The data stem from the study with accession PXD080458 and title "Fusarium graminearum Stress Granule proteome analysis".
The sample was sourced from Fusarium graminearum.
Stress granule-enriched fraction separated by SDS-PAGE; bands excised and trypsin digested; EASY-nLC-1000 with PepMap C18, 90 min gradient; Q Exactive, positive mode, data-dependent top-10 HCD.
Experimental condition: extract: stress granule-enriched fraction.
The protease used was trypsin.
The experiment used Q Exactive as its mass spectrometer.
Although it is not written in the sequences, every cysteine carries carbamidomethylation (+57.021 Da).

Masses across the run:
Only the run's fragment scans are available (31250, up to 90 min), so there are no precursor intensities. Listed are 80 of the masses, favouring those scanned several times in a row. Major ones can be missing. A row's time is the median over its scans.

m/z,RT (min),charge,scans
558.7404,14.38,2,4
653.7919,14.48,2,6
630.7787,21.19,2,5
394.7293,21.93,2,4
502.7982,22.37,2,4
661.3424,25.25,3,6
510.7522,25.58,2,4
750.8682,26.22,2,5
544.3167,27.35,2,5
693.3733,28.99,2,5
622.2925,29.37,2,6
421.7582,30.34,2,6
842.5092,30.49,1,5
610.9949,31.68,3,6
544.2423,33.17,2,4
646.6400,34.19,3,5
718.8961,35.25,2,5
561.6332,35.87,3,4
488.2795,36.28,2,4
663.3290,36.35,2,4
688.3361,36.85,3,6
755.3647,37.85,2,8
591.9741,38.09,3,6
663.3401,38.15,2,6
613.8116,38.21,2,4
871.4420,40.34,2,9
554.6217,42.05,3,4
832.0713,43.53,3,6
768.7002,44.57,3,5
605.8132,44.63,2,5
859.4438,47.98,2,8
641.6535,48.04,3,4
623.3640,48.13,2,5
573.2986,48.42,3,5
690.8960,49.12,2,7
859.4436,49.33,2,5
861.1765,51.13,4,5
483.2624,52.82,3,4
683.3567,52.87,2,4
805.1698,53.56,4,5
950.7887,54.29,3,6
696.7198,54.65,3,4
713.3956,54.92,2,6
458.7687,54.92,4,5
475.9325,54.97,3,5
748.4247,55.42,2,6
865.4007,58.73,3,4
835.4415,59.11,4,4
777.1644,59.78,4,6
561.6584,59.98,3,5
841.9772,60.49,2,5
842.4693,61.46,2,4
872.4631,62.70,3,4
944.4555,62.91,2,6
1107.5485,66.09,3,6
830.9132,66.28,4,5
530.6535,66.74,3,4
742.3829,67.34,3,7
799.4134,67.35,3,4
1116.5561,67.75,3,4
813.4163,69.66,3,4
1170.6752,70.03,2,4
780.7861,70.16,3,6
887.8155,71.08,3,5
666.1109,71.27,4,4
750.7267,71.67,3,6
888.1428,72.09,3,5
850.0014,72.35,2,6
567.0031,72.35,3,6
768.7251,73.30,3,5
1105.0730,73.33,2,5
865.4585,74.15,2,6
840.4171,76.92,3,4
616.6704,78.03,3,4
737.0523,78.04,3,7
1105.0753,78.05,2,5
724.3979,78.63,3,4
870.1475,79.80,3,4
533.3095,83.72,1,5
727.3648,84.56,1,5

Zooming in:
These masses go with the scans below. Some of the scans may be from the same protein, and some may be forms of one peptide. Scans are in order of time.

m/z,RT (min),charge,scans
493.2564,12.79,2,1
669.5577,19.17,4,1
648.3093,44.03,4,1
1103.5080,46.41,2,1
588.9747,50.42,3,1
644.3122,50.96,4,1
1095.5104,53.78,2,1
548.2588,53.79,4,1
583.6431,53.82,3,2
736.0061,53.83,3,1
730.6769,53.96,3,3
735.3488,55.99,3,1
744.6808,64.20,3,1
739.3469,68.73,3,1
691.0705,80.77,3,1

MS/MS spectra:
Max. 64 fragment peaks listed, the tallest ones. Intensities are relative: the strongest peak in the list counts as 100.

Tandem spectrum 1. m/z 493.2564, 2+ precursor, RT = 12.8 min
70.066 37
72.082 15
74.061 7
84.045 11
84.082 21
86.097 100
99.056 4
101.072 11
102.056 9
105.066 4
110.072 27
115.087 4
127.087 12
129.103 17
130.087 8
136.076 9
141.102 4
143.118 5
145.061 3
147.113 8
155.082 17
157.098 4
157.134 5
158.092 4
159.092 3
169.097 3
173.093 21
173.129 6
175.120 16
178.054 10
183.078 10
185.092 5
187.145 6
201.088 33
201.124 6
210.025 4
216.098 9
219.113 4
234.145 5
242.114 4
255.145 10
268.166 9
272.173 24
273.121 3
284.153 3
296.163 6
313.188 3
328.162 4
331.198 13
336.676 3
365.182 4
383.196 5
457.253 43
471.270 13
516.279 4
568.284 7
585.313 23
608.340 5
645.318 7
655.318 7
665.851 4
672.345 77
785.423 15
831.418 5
Assigned peaks: 86.097 (imm L/I); 672.345 (y6); 457.253 (y4); 70.066 (imm P); 201.088 (b2); 272.173 (y2); 585.313 (y5); 173.093 (a2); 175.120 (y1); 785.423 (y7); 101.072 (imm Q); 84.045 (imm E-H2O); 255.145 (y2-NH3); 183.078 (b2-H2O); 216.098 (internal SQ); 102.056 (a1); 568.284 (y5-NH3); 655.318 (y6-NH3); 296.163 (b3-H2O); 201.124 (internal IS); 173.129 (internal IS-CO); 383.196 (b4-H2O); 158.092 (y1-NH3); 328.162 (y6-NH3++); 273.121 (internal SQG); 336.676 (y6++)
First choice: EAISQGQPR
Confidence in the match: 0.99
Source protein: Aminotransferase class I/classII large domain-containing protein (FUG_LOCUS133140, A0A2H3GEF1, Gibberella zeae)

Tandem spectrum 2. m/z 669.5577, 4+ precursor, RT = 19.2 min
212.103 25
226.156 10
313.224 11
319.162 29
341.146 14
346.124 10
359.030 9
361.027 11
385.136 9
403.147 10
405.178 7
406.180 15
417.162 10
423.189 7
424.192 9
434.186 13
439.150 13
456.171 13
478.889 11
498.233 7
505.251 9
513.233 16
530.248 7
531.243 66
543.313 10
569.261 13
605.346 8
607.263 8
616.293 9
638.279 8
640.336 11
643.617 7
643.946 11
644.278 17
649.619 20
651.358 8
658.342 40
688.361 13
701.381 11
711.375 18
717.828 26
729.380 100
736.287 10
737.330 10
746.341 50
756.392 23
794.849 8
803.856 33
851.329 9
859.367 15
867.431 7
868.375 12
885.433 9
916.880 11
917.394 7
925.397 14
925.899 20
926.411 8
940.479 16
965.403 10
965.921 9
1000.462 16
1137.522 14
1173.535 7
Assigned peaks: 729.380 (b7); 658.342 (b6); 319.162 (y3); 711.375 (b7-H2O); 940.479 (b9); 513.233 (y5-NH3); 859.367 (y16-NH3++); 341.146 (internal PNE); 456.171 (internal PNED); 313.224 (b3); 640.336 (b6-H2O); 701.381 (a7); 543.313 (b5); 417.162 (internal TEDA); 346.124 (internal TED); 737.330 (y14-NH3++); 794.849 (y15-NH3++); 867.431 (y8-NH3)
First choice: KAITEDAPNEDGPAEHDEPKPNGDK isolated at M+1
Confidence in the match: 0.40

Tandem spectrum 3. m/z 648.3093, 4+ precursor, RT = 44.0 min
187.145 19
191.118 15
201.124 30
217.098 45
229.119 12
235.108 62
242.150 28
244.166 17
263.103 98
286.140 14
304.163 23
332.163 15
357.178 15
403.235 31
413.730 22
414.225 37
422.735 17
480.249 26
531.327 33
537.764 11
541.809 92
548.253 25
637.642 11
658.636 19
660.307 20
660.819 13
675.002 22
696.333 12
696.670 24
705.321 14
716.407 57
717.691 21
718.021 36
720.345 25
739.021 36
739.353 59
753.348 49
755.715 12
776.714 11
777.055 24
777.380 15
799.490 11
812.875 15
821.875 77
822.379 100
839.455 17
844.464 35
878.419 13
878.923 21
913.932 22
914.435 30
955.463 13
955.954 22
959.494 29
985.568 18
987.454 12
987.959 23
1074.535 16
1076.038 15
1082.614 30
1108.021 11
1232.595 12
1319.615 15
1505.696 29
Assigned peaks: 822.379 (y15++ M+1); 263.103 (b2); 821.875 (y15++); 235.108 (a2); 739.353 (y21+++ M+1); 716.407 (y6); 753.348 (y14++); 414.225 (y7-NH3++); 739.021 (y21+++); 844.464 (y7); 531.327 (y4); 403.235 (y3); 914.435 (y17++ M+1); 201.124 (internal DL-CO); 1505.696 (y14); 959.494 (y8); 242.150 (internal LGA); 480.249 (y8++); 548.253 (y15+++); 696.670 (y19+++ M+1); 777.055 (y22+++ M+1); 987.959 (y18++ M+1); 304.163 (y2); 913.932 (y17++); 413.730 (y7-H2O++); 878.923 (y16++ M+1); 660.307 (y12++); 658.636 (y18+++); 422.735 (y7++); 812.875 (y15-H2O++); 357.178 (internal DLGA); 1319.615 (y12); 332.163 (internal ALM[Oxidation]); 286.140 (internal DLG); 878.419 (y16++); 987.454 (y18++); 229.119 (internal DL); 1232.595 (y11); 696.333 (y19+++); 537.764 (y9++); 1108.021 (y21++); 776.714 (y22+++)
First choice: FDLGALM[Oxidation]ALHGESGTDDQGQKVER
Confidence in the match: 0.99
Source protein: Small ribosomal subunit protein eS1 (RPS1, A0A2H3HJP7, Gibberella zeae)

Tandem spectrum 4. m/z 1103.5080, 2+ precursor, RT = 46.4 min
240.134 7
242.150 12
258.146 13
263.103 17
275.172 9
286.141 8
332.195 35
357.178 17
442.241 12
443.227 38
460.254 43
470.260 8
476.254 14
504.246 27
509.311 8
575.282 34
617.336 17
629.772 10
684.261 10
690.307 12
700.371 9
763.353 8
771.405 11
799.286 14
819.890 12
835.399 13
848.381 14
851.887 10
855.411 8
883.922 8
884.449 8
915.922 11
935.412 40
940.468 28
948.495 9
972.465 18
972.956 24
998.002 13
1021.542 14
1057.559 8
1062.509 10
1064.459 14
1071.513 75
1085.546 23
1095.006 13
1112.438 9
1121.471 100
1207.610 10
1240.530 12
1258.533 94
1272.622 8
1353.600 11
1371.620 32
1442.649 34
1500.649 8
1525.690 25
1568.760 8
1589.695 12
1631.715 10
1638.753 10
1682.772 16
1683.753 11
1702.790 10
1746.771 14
Compared with scan 3, this peptide measures about 384.21 Da lighter. Recurring here: that scan's b2. Moved by the same mass: scan 3's y6 to 332.195 (y3 here), y7 to 460.254 (y4 here), y8 to 575.282 (y5 here), y11 to 848.381 (y8 here), y12 to 935.412 (y9 here).
Assigned peaks: 1121.471 (y11); 1258.533 (y12); 1071.513 (parent-CH4SO++); 460.254 (y4); 935.412 (y9); 443.227 (y4-NH3); 332.195 (y3); 575.282 (y5); 1442.649 (y14); 1371.620 (y13); 940.468 (y19-CH4SO++); 504.246 (b5); 1525.690 (y15-CH4SO); 1085.546 (b10); 972.465 (y19++); 263.103 (b2); 357.178 (internal DLGA); 617.336 (b6); 1682.772 (b17-CH4SO); 848.381 (y8); 476.254 (a5); 1064.459 (y10); 1746.771 (b17); 1095.006 (parent-NH3++); 258.146 (y2-NH3); 835.399 (b8); 1589.695 (y15); 242.150 (internal LGA); 442.241 (y4-H2O); 819.890 (y16-CH4SO++); 690.307 (y6); 1240.530 (y12-H2O); 771.405 (b8-CH4SO); 1353.600 (y13-H2O); 915.922 (y18++); 851.887 (y16++); 629.772 (y12++); 1631.715 (b16); 1702.790 (y16); 1207.610 (b12-CH4SO); 948.495 (b9); 700.371 (b7-CH4SO); 275.172 (y2); 883.922 (y18-CH4SO++); 286.141 (internal DLG); 1057.559 (a10)
First choice: FDLGALM[Oxidation]ALHGESGTDDQGQK
Confidence in the match: 0.99
Source protein: Small ribosomal subunit protein eS1 (RPS1, A0A2H3HJP7, Gibberella zeae)

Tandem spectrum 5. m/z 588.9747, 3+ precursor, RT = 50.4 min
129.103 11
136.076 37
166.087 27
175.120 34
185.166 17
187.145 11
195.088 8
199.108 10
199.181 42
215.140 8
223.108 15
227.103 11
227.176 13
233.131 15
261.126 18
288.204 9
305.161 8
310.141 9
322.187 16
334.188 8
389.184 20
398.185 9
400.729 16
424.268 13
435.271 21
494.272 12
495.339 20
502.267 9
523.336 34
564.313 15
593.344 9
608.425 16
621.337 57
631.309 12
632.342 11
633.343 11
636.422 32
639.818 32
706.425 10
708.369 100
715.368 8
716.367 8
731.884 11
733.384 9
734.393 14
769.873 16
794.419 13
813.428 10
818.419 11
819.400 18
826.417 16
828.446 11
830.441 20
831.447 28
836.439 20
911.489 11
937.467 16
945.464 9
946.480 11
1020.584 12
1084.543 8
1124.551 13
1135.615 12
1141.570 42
Assigned peaks: 708.369 (y6); 621.337 (y5); 199.181 (a2); 1141.570 (y10); 175.120 (y1); 639.818 (y11++); 435.271 (y3); 836.439 (y7); 819.400 (y7-NH3); 261.126 (internal LM[Oxidation]); 322.187 (y2); 937.467 (y8); 769.873 (y13++); 826.417 (y14++); 233.131 (internal LM[Oxidation]-CO); 564.313 (y4); 794.419 (y14-CH4SO++); 227.176 (b2); 1124.551 (y10-NH3); 631.309 (y11-NH3++); 828.446 (b7); 818.419 (y7-H2O); 911.489 (b8-H2O); 398.185 (internal M[Oxidation]LH); 305.161 (y2-NH3); 195.088 (internal HG); 1084.543 (y9)
First choice: ILM[Oxidation]LHGFTQSGELFR
Confidence in the match: 0.99
Source protein: Serine hydrolase domain-containing protein (MDCFG202_LOCUS358351, A0A4V6J8M6, Gibberella zeae)

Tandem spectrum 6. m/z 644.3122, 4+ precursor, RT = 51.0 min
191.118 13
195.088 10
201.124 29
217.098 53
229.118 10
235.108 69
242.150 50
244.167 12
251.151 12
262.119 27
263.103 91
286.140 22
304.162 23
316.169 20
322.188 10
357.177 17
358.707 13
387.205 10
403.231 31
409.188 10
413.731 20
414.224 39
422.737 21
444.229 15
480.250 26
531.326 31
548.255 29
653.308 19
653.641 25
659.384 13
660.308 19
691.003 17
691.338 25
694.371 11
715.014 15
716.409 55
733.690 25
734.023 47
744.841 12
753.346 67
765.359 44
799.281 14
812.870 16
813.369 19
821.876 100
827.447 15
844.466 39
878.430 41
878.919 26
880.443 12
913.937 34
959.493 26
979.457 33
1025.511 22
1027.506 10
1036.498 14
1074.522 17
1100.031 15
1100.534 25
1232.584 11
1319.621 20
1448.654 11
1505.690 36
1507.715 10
Against scan 3, this peptide measures about 15.99 Da lighter. Recurring here: that scan's y11, y12, y12++, y14, y14++, y15++, y15+++ and y17++. Moved by the same mass, divided by the ion's charge: that scan's y18++ to 979.457, y18+++ to 653.308, y19+++ to 691.003, y21++ to 1100.031, y21+++ to 733.690.
Assigned peaks: 821.876 (y15++); 263.103 (b2); 235.108 (a2); 753.346 (y14++); 716.409 (y6); 242.150 (internal LGA); 734.023 (y21+++ M+1); 414.224 (y7-NH3++); 844.466 (y7); 1505.690 (y14); 913.937 (y17++); 979.457 (y18++); 403.231 (y3); 531.326 (y4); 548.255 (y15+++); 201.124 (internal DL-CO); 959.493 (y8); 480.250 (y8++); 733.690 (y21+++); 691.338 (b14-H2O++); 653.641 (y18+++ M+1); 1100.534 (y21++ M+1); 304.162 (y2); 286.140 (internal DLG); 422.737 (y7++); 316.169 (internal ALM); 413.731 (y7-H2O++); 1319.621 (y12); 660.308 (y12++); 653.308 (y18+++); 813.369 (y15-NH3++); 357.177 (internal DLGA); 1074.522 (y9); 691.003 (y19+++); 812.870 (y15-H2O++); 1100.031 (y21++); 827.447 (y7-NH3); 659.384 (y5); 358.707 (y6++); 251.151 (internal LH); 1448.654 (y13); 1232.584 (y11); 387.205 (internal ALMA); 229.118 (internal DL); 322.188 (internal ALH); 195.088 (internal HG)
First choice: FDLGALMALHGESGTDDQGQKVER
Confidence in the match: 0.99
Source protein: Small ribosomal subunit protein eS1 (RPS1, A0A2H3HJP7, Gibberella zeae)

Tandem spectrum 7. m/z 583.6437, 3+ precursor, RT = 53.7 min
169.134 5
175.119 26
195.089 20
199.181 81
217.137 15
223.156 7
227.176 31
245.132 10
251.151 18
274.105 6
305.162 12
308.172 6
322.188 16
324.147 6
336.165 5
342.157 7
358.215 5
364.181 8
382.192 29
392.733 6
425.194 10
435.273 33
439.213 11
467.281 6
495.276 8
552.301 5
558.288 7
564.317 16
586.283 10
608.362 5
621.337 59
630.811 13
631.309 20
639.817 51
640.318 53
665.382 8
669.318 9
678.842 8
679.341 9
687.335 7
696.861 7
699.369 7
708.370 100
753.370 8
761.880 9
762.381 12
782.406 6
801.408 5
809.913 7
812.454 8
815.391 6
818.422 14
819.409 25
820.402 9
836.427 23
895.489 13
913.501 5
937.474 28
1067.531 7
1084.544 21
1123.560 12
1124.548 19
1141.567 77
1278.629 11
Compared with scan 5, the neutral mass is about 15.99 Da lighter. The peaks in common include scan 5's y4, y5, y6, y7, y8, y9, y10 and y11++. Moved by the same mass, divided by the ion's charge: scan 5's b7 to 812.454, y13++ to 761.880, y14++ to 818.422.
Assigned peaks: 708.370 (y6); 199.181 (a2); 1141.567 (y10); 621.337 (y5); 640.318 (y11++ M+1); 639.817 (y11++); 435.273 (y3); 227.176 (b2); 382.192 (internal MLH); 937.474 (y8); 175.119 (y1); 819.409 (y7-NH3); 836.427 (y7); 1084.544 (y9); 631.309 (y11-NH3++); 195.089 (internal HG); 1124.548 (y10-NH3); 251.151 (internal LH); 322.188 (y2); 564.317 (y4); 217.137 (internal LM-CO); 818.422 (y14++); 895.489 (b8-H2O); 630.811 (y11-H2O++); 762.381 (y13++ M+1); 305.162 (y2-NH3); 1123.560 (y10-H2O); 439.213 (internal MLHG); 1278.629 (y11); 245.132 (internal LM); 761.880 (y13++); 495.276 (internal LMLH); 812.454 (b7); 753.370 (y13-NH3++); 665.382 (b6); 342.157 (internal HGF); 223.156 (internal LH-CO); 809.913 (y14-NH3++); 274.105 (internal SGE); 308.172 (internal LHG); 608.362 (b5); 913.501 (b8); 358.215 (b3)
First choice: ILMLHGFTQSGELFR
Confidence in the match: 0.99
Source protein: Serine hydrolase domain-containing protein (MDCFG202_LOCUS358351, A0A4V6J8M6, Gibberella zeae)

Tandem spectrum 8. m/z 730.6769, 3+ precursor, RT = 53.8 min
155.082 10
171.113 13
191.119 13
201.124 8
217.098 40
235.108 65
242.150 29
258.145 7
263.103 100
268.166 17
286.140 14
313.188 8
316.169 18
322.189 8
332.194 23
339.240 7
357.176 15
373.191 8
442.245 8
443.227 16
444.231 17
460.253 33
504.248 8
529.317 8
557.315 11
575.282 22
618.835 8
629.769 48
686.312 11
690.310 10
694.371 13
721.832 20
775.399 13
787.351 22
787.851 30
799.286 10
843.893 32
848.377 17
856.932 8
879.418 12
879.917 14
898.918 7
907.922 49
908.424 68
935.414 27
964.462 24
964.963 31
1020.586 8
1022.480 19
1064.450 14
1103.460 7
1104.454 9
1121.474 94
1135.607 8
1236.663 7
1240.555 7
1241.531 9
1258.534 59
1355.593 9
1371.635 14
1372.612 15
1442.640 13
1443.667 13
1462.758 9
Compared with scan 4, the neutral mass is about 15.99 Da lighter. The peaks in common include scan 4's y5, y6, y8, y9, y10, y11, y12 and y12++. Shifted by that mass, divided by the ion's charge: that scan's y16++ to 843.893, y18++ to 907.922, y19++ to 964.462.
Assigned peaks: 263.103 (b2); 1121.474 (y11); 908.424 (y18++ M+1); 235.108 (a2); 1258.534 (y12); 907.922 (y18++); 629.769 (y12++); 460.253 (y4); 843.893 (y16++); 964.963 (y19++ M+1); 787.851 (y15++ M+1); 242.150 (internal LGA); 935.414 (y9); 964.462 (y19++); 332.194 (y3); 787.351 (y15++); 575.282 (y5); 721.832 (y14++); 316.169 (internal ALM); 848.377 (y8); 443.227 (y4-NH3); 357.176 (internal DLGA); 879.917 (y17++ M+1); 1064.450 (y10); 286.140 (internal DLG); 171.113 (internal LG); 879.418 (y17++); 686.312 (y13++); 690.310 (y6); 1104.454 (y11-NH3); 504.248 (b5); 373.191 (internal GALM); 442.245 (y4-H2O); 258.145 (y2-NH3); 1103.460 (y11-H2O); 898.918 (y18-H2O++)
First choice: FDLGALMALHGESGTDDQGQK
Confidence in the match: 0.99
Source protein: Small ribosomal subunit protein eS1 (RPS1, A0A2H3HJP7, Gibberella zeae)
Likely also present: GPLVIYSPETDGKELVTAFR [z=3] - 155.082 (b2); 268.166 (b3); 322.189 (y2); 1020.586 (y9); 1135.607 (y10); 1236.663 (y11); 1462.758 (y13)

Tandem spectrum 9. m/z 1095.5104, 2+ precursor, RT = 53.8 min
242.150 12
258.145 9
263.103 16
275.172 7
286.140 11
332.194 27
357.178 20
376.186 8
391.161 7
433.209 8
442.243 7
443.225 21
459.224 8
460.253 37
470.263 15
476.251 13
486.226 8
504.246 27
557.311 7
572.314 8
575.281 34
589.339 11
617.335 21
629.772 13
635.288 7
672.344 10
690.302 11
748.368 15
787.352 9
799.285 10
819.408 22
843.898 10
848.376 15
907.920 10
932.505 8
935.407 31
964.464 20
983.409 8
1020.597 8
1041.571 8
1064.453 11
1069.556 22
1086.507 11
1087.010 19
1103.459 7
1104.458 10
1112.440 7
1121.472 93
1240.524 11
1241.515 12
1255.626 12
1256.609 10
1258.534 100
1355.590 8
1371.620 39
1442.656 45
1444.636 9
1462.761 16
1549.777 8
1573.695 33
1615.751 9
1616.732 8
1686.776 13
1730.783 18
The same neutral mass as scan 8, at another charge and at about the same time. Recurring here: scan 8's y10, y11, y12, y12++, y15++, y16++, y18++ and y19++.
Assigned peaks: 1258.534 (y12); 1121.472 (y11); 1442.656 (y14); 1371.620 (y13); 460.253 (y4); 575.281 (y5); 1573.695 (y15); 935.407 (y9); 332.194 (y3); 504.246 (b5); 819.408 (b8); 1069.556 (b10); 617.335 (b6); 443.225 (y4-NH3); 357.178 (internal DLGA); 964.464 (y19++); 1087.010 (parent-NH3++); 1730.783 (b17); 263.103 (b2); 848.376 (y8); 748.368 (b7); 476.251 (a5); 629.772 (y12++); 1686.776 (y16); 1255.626 (b12); 242.150 (internal LGA); 1241.515 (y12-NH3); 589.339 (a6); 1086.507 (parent-H2O++); 1240.524 (y12-H2O); 1064.453 (y10); 286.140 (internal DLG); 690.302 (y6); 843.898 (y16++); 1104.458 (y11-NH3); 907.920 (y18++); 787.352 (y15++); 258.145 (y2-NH3); 1615.751 (b16); 376.186 (b3); 433.209 (b4); 932.505 (b9); 442.243 (y4-H2O); 275.172 (y2); 1103.459 (y11-H2O)
First choice: FDLGALMALHGESGTDDQGQK
Confidence in the match: 0.99
Source protein: Small ribosomal subunit protein eS1 (RPS1, A0A2H3HJP7, Gibberella zeae)

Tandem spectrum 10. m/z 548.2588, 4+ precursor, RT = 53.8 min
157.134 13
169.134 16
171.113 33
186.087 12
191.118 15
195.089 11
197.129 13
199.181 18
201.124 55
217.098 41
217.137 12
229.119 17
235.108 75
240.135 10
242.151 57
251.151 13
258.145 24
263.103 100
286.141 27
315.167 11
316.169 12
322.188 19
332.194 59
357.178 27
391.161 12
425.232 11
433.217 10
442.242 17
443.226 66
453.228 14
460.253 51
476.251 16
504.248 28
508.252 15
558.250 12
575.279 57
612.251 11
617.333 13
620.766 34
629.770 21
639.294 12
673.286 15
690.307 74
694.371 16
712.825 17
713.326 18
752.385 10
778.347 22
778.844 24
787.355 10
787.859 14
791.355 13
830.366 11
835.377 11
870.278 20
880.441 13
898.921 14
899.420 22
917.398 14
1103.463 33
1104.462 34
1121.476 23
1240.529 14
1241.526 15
The same neutral mass as scan 9, at another charge and at about the same time. Shared peaks include scan 9's b6, y3, y4, y5, y6, y11, y12++ and y15++.
Assigned peaks: 263.103 (b2); 235.108 (a2); 690.307 (y6); 443.226 (y4-NH3); 332.194 (y3); 242.151 (internal LGA); 575.279 (y5); 201.124 (internal DL-CO); 460.253 (y4); 620.766 (y12-H2O++); 1104.462 (y11-H2O M+1); 1103.463 (y11-H2O); 171.113 (internal LG); 504.248 (b5); 286.141 (internal DLG); 357.178 (internal DLGA); 258.145 (y2-NH3); 778.844 (y15-NH3++); 1121.476 (y11); 899.420 (y18-H2O++ M+1); 778.347 (y15-H2O++); 629.770 (y12++); 322.188 (internal ALH); 713.326 (y14-H2O++ M+1); 442.242 (y4-H2O); 229.119 (internal DL); 712.825 (y14-H2O++); 476.251 (a5); 1241.526 (y12-H2O M+1); 673.286 (y6-NH3); 453.228 (internal MALH); 898.921 (y18-H2O++); 1240.529 (y12-H2O); 917.398 (y9-H2O); 787.859 (y15++ M+1); 251.151 (internal LH); 791.355 (y7); 617.333 (b6); 316.169 (internal ALM); 558.250 (y5-NH3); 186.087 (internal QG); 315.167 (y3-NH3); 835.377 (y16-NH3++); 830.366 (y8-H2O); 195.089 (internal HG); 787.355 (y15++)
First choice: FDLGALMALHGESGTDDQGQK
Confidence in the match: 0.99
Source protein: Small ribosomal subunit protein eS1 (RPS1, A0A2H3HJP7, Gibberella zeae)

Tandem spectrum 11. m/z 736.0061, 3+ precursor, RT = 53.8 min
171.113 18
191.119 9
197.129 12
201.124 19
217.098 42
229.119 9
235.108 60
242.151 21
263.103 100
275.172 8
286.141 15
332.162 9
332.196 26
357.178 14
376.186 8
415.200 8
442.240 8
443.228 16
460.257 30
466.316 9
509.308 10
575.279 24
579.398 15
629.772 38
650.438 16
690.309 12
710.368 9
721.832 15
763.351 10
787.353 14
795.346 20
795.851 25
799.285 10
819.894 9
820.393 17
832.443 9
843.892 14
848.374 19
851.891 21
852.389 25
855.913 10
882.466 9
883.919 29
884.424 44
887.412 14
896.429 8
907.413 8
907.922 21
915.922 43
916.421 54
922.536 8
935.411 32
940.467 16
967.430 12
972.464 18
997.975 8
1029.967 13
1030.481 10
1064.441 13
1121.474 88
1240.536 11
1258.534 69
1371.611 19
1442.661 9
The same neutral mass as scan 4, in a different charge state, but 7 min later. The peaks in common include that scan's y11, y12, y12++, y13, y14, y16++, y18++ and y19++.
Assigned peaks: 263.103 (b2); 1121.474 (y11); 1258.534 (y12); 235.108 (a2); 916.421 (y18++ M+1); 884.424 (y18-CH4SO++ M+1); 915.922 (y18++); 629.772 (y12++); 935.411 (y9); 460.257 (y4); 883.919 (y18-CH4SO++); 332.196 (y3); 852.389 (y16++ M+1); 795.851 (y15++ M+1); 575.279 (y5); 242.151 (internal LGA); 851.891 (y16++); 795.346 (y15++); 1371.611 (y13); 848.374 (y8); 201.124 (internal DL-CO); 972.464 (y19++); 171.113 (internal LG); 820.393 (y16-CH4SO++ M+1); 443.228 (y4-NH3); 940.467 (y19-CH4SO++); 286.141 (internal DLG); 721.832 (y14++); 357.178 (internal DLGA); 887.412 (y17++); 1064.441 (y10); 1029.967 (y20++); 690.309 (y6); 1240.536 (y12-H2O); 763.351 (y15-CH4SO++); 819.894 (y16-CH4SO++); 1442.661 (y14); 332.162 (internal ALM[Oxidation]); 229.119 (internal DL); 275.172 (y2); 376.186 (b3); 907.413 (y18-NH3++); 415.200 (b4-H2O); 442.240 (y4-H2O); 997.975 (y20-CH4SO++)
First choice: FDLGALM[Oxidation]ALHGESGTDDQGQK
Confidence in the match: 0.99
Source protein: Small ribosomal subunit protein eS1 (RPS1, A0A2H3HJP7, Gibberella zeae)

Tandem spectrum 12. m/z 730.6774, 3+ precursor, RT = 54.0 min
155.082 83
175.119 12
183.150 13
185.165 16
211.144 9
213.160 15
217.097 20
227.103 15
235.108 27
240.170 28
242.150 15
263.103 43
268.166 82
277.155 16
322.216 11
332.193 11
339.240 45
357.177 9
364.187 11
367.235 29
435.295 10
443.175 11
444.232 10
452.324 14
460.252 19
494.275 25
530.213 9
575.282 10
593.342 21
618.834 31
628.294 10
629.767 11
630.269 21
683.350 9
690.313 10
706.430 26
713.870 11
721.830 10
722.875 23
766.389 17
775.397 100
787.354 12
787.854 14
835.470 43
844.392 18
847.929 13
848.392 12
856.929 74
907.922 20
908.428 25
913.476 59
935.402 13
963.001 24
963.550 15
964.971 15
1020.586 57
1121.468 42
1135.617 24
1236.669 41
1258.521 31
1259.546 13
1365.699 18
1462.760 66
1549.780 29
Same precursor as scan 8 and at about the same time. Shared peaks include scan 8's y6, y9, y11, y12, y12++, y14++, y15++ and y18++.
Assigned peaks: 263.103 (b2); 1121.468 (y11); 1258.521 (y12); 235.108 (a2); 908.428 (y18++ M+1); 907.922 (y18++); 460.252 (y4); 787.854 (y15++ M+1); 935.402 (y9); 787.354 (y15++); 332.193 (y3); 629.767 (y12++); 575.282 (y5); 690.313 (y6); 721.830 (y14++)
First choice: FDLGALMALHGESGTDDQGQK
Confidence in the match: 0.99
Source protein: Small ribosomal subunit protein eS1 (RPS1, A0A2H3HJP7, Gibberella zeae)
Likely also present: GPLVIYSPETDGKELVTAFR [z=3] - 155.082 (b2); 175.119 (y1); 268.166 (b3); 367.235 (b4); 494.275 (y4); 593.342 (y5); 706.430 (y6); 835.470 (y7); 1020.586 (y9); 1135.617 (y10); 1365.699 (y12); 1462.760 (y13); 1549.780 (y14)

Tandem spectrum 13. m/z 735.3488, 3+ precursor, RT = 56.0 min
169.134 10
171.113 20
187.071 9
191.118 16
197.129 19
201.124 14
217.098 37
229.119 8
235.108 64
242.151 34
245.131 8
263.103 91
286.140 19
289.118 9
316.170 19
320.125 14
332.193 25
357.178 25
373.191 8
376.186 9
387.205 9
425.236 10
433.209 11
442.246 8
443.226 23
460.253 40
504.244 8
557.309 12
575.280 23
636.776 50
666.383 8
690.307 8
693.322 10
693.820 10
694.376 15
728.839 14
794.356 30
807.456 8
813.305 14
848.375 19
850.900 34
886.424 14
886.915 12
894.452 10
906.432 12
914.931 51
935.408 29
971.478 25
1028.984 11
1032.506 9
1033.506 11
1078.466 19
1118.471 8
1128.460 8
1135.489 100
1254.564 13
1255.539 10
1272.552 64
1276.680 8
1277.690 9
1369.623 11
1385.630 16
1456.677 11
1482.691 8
Compared with scan 12, this peptide measures about 14.01 Da heavier. Shared peaks include scan 12's b2, y3, y4, y5, y6 and y9. Moved by the same mass, divided by the ion's charge: scan 12's y11 to 1135.489, y12 to 1272.552, y12++ to 636.776, y14++ to 728.839, y15++ to 794.356.
Assigned peaks: 1135.489 (y11); 263.103 (b2); 235.108 (a2); 1272.552 (y12); 914.931 (y18++); 636.776 (y12++); 460.253 (y4); 242.151 (internal LGA); 850.900 (y16++); 794.356 (y15++); 935.408 (y9); 971.478 (y19++); 357.178 (internal DLGA); 332.193 (y3); 443.226 (y4-NH3); 575.280 (y5); 171.113 (internal LG); 316.170 (internal ALM); 1078.466 (y10); 848.375 (y8); 286.140 (internal DLG); 1385.630 (y13); 201.124 (internal DL-CO); 728.839 (y14++); 886.424 (y17++); 433.209 (b4); 1028.984 (y20++); 1456.677 (y14); 693.820 (y13++ M+1); 693.322 (y13++); 387.205 (internal ALMA); 376.186 (b3); 504.244 (b5); 690.307 (y6); 373.191 (internal GALM); 1118.471 (y11-NH3); 229.119 (internal DL); 245.131 (internal LM)
First choice: FDLGALMALHGE[Methyl]SGTDDQGQK
Confidence in the match: 0.90
Source protein: Small ribosomal subunit protein eS1 (RPS1, A0A2H3HJP7, Gibberella zeae)

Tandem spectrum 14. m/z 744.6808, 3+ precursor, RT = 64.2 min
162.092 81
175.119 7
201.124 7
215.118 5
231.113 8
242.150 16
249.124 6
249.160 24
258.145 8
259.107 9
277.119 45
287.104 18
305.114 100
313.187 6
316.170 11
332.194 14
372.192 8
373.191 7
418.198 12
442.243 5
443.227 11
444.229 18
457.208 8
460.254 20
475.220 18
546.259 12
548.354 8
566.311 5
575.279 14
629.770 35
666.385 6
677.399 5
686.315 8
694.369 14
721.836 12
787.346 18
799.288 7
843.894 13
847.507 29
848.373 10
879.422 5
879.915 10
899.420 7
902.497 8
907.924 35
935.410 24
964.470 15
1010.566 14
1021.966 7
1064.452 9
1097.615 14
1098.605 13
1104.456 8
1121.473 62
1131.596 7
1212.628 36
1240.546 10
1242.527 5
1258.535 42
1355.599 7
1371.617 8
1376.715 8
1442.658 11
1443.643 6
Compared with scan 12, the neutral mass is about 42.01 Da heavier. The peaks in common include that scan's y5, y9, y11, y12, y12++, y14++, y15++ and y18++. Moved by the same mass: scan 12's b2 to 305.114.
Assigned peaks: 305.114 (b2); 162.092 (a1); 1121.473 (y11); 277.119 (a2); 1258.535 (y12); 907.924 (y18++); 629.770 (y12++); 935.410 (y9); 460.254 (y4); 287.104 (b2-H2O); 475.220 (b4); 787.346 (y15++); 242.150 (internal LGA); 964.470 (y19++); 575.279 (y5); 332.194 (y3); 843.894 (y16++); 546.259 (b5); 721.836 (y14++); 418.198 (b3); 443.227 (y4-NH3); 1442.658 (y14); 316.170 (internal ALM); 848.373 (y8); 1064.452 (y10); 258.145 (y2-NH3); 1104.456 (y11-NH3); 686.315 (y13++); 457.208 (b4-H2O); 1371.617 (y13); 373.191 (internal GALM); 442.243 (y4-H2O)
First choice: [Acetyl]-FDLGALMALHGESGTDDQGQK
Confidence in the match: 0.70
Source protein: Small ribosomal subunit protein eS1 (RPS1, A0A2H3HJP7, Gibberella zeae), if the peptide is right

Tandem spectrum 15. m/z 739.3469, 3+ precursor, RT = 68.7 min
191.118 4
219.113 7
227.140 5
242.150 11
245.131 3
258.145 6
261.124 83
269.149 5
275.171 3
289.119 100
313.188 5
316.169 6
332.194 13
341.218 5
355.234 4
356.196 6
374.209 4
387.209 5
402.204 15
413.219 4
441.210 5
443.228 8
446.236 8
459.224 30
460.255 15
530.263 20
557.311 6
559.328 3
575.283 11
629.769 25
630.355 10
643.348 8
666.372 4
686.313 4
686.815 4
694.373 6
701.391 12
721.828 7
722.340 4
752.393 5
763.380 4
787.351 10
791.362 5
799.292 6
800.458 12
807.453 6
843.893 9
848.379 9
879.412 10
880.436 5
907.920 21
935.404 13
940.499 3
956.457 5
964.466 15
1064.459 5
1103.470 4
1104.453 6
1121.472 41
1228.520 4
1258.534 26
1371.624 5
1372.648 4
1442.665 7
Relative to scan 12, this peptide measures about 26.01 Da heavier. The peaks in common include scan 12's y5, y9, y11, y12, y12++, y14++, y15++ and y18++. Shifted by that mass: that scan's b2 to 289.119.
Assigned peaks: 289.119 (b2); 261.124 (a2); 1121.472 (y11); 459.224 (b4); 1258.534 (y12); 629.769 (y12++); 907.920 (y18++); 530.263 (b5); 964.466 (y19++); 460.255 (y4); 402.204 (b3); 332.194 (y3); 935.404 (y9); 575.283 (y5); 242.150 (internal LGA); 879.412 (y17++); 787.351 (y15++); 848.379 (y8); 843.893 (y16++); 443.228 (y4-NH3); 643.348 (b6); 721.828 (y14++); 1442.665 (y14); 316.169 (internal ALM); 258.145 (y2-NH3); 1104.453 (y11-NH3); 1371.624 (y13); 387.209 (internal ALMA); 1064.459 (y10); 791.362 (y7); 441.210 (b4-H2O); 686.815 (y13++ M+1); 374.209 (a3); 686.313 (y13++); 1103.470 (y11-H2O); 355.234 (internal LGAL); 245.131 (internal LM); 275.171 (y2); 940.499 (b9-H2O)
First choice: [Delta:H(2)C(2)]-FDLGALMALHGESGTDDQGQK
Confidence in the match: 0.85
Source protein: Small ribosomal subunit protein eS1 (RPS1, A0A2H3HJP7, Gibberella zeae)

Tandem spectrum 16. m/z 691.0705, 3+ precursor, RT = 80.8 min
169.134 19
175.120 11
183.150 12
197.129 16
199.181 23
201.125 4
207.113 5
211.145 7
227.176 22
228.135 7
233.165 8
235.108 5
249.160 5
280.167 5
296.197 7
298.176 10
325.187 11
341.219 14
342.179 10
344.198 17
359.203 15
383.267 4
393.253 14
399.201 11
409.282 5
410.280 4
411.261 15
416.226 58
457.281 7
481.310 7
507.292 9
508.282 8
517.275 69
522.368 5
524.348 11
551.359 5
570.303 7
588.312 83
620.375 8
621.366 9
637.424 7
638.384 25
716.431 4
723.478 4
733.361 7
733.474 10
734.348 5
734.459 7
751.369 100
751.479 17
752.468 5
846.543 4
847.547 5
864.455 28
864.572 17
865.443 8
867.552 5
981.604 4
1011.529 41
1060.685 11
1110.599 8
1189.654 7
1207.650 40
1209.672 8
Assigned peaks: 751.369 (y7); 588.312 (y6); 517.275 (y5); 416.226 (y4); 1011.529 (y9); 1207.650 (y11); 864.455 (y8); 638.384 (b6); 199.181 (a2); 227.176 (b2); 169.134 (internal PV-CO); 864.572 (b8); 344.198 (internal PVF); 751.479 (b7); 197.129 (internal PV); 411.261 (internal PISL); 359.203 (y3); 341.219 (b3); 183.150 (internal PI-CO); 524.348 (internal PISLL); 325.187 (internal LNP); 1060.685 (b10); 399.201 (y4-NH3); 175.120 (y1); 342.179 (y3-NH3); 298.176 (internal PIS); 733.474 (b7-H2O); 621.366 (b6-NH3); 620.375 (b6-H2O); 1110.599 (y10); 457.281 (internal LPVF); 211.145 (internal PI); 1189.654 (y11-H2O); 733.361 (y7-H2O); 570.303 (y6-H2O); 228.135 (internal LN); 734.459 (b7-NH3); 551.359 (b5); 207.113 (internal YA-CO); 280.167 (internal PIS-H2O); 734.348 (y7-NH3); 235.108 (internal YA); 846.543 (b8-H2O); 723.478 (a7); 201.125 (internal IS)
First choice: LLNPISLLPVFLYATGPSR
Confidence in the match: 0.99
Source protein: Serine hydrolase domain-containing protein (MDCFG202_LOCUS358351, A0A4V6J8M6, Gibberella zeae)

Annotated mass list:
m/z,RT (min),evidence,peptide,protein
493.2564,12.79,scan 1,EAISQGQPR,Aminotransferase class I/classII large domain-containing protein (A0A2H3GEF1)
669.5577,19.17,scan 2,KAITEDAPNEDGPAEHDEPKPNGDK isolated at M+1 (only a guess),-
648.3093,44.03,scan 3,FDLGALM[Oxidation]ALHGESGTDDQGQKVER,RPS1
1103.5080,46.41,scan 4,FDLGALM[Oxidation]ALHGESGTDDQGQK,RPS1
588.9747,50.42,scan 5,ILM[Oxidation]LHGFTQSGELFR,Serine hydrolase domain-containing protein (A0A4V6J8M6)
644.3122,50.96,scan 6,FDLGALMALHGESGTDDQGQKVER,RPS1
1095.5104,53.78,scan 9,FDLGALMALHGESGTDDQGQK,RPS1
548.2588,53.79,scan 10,FDLGALMALHGESGTDDQGQK,RPS1
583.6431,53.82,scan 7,ILMLHGFTQSGELFR,Serine hydrolase domain-containing protein (A0A4V6J8M6)
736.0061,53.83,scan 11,FDLGALM[Oxidation]ALHGESGTDDQGQK,RPS1
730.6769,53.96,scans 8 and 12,FDLGALMALHGESGTDDQGQK,RPS1
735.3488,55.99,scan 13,FDLGALMALHGE[Methyl]SGTDDQGQK,RPS1
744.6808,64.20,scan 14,[Acetyl]-FDLGALMALHGESGTDDQGQK (uncertain),"RPS1, if the peptide is right"
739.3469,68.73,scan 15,[Delta:H(2)C(2)]-FDLGALMALHGESGTDDQGQK,RPS1
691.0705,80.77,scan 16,LLNPISLLPVFLYATGPSR,Serine hydrolase domain-containing protein (A0A4V6J8M6)

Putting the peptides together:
- Scans 3, 4, 6, 8, 9, 10, 11, 12, 13 and 15: 2 peptides of Small ribosomal subunit protein eS1 (RPS1, A0A2H3HJP7, Gibberella zeae). These scans cover residues 223-246 of its 256 residues. Scan 14 may belong here too.
- Scans 5, 7 and 16: 2 peptides of Serine hydrolase domain-containing protein (MDCFG202_LOCUS358351, A0A4V6J8M6, Gibberella zeae). These scans cover residues 59-73 and 86-104 of its 300 residues.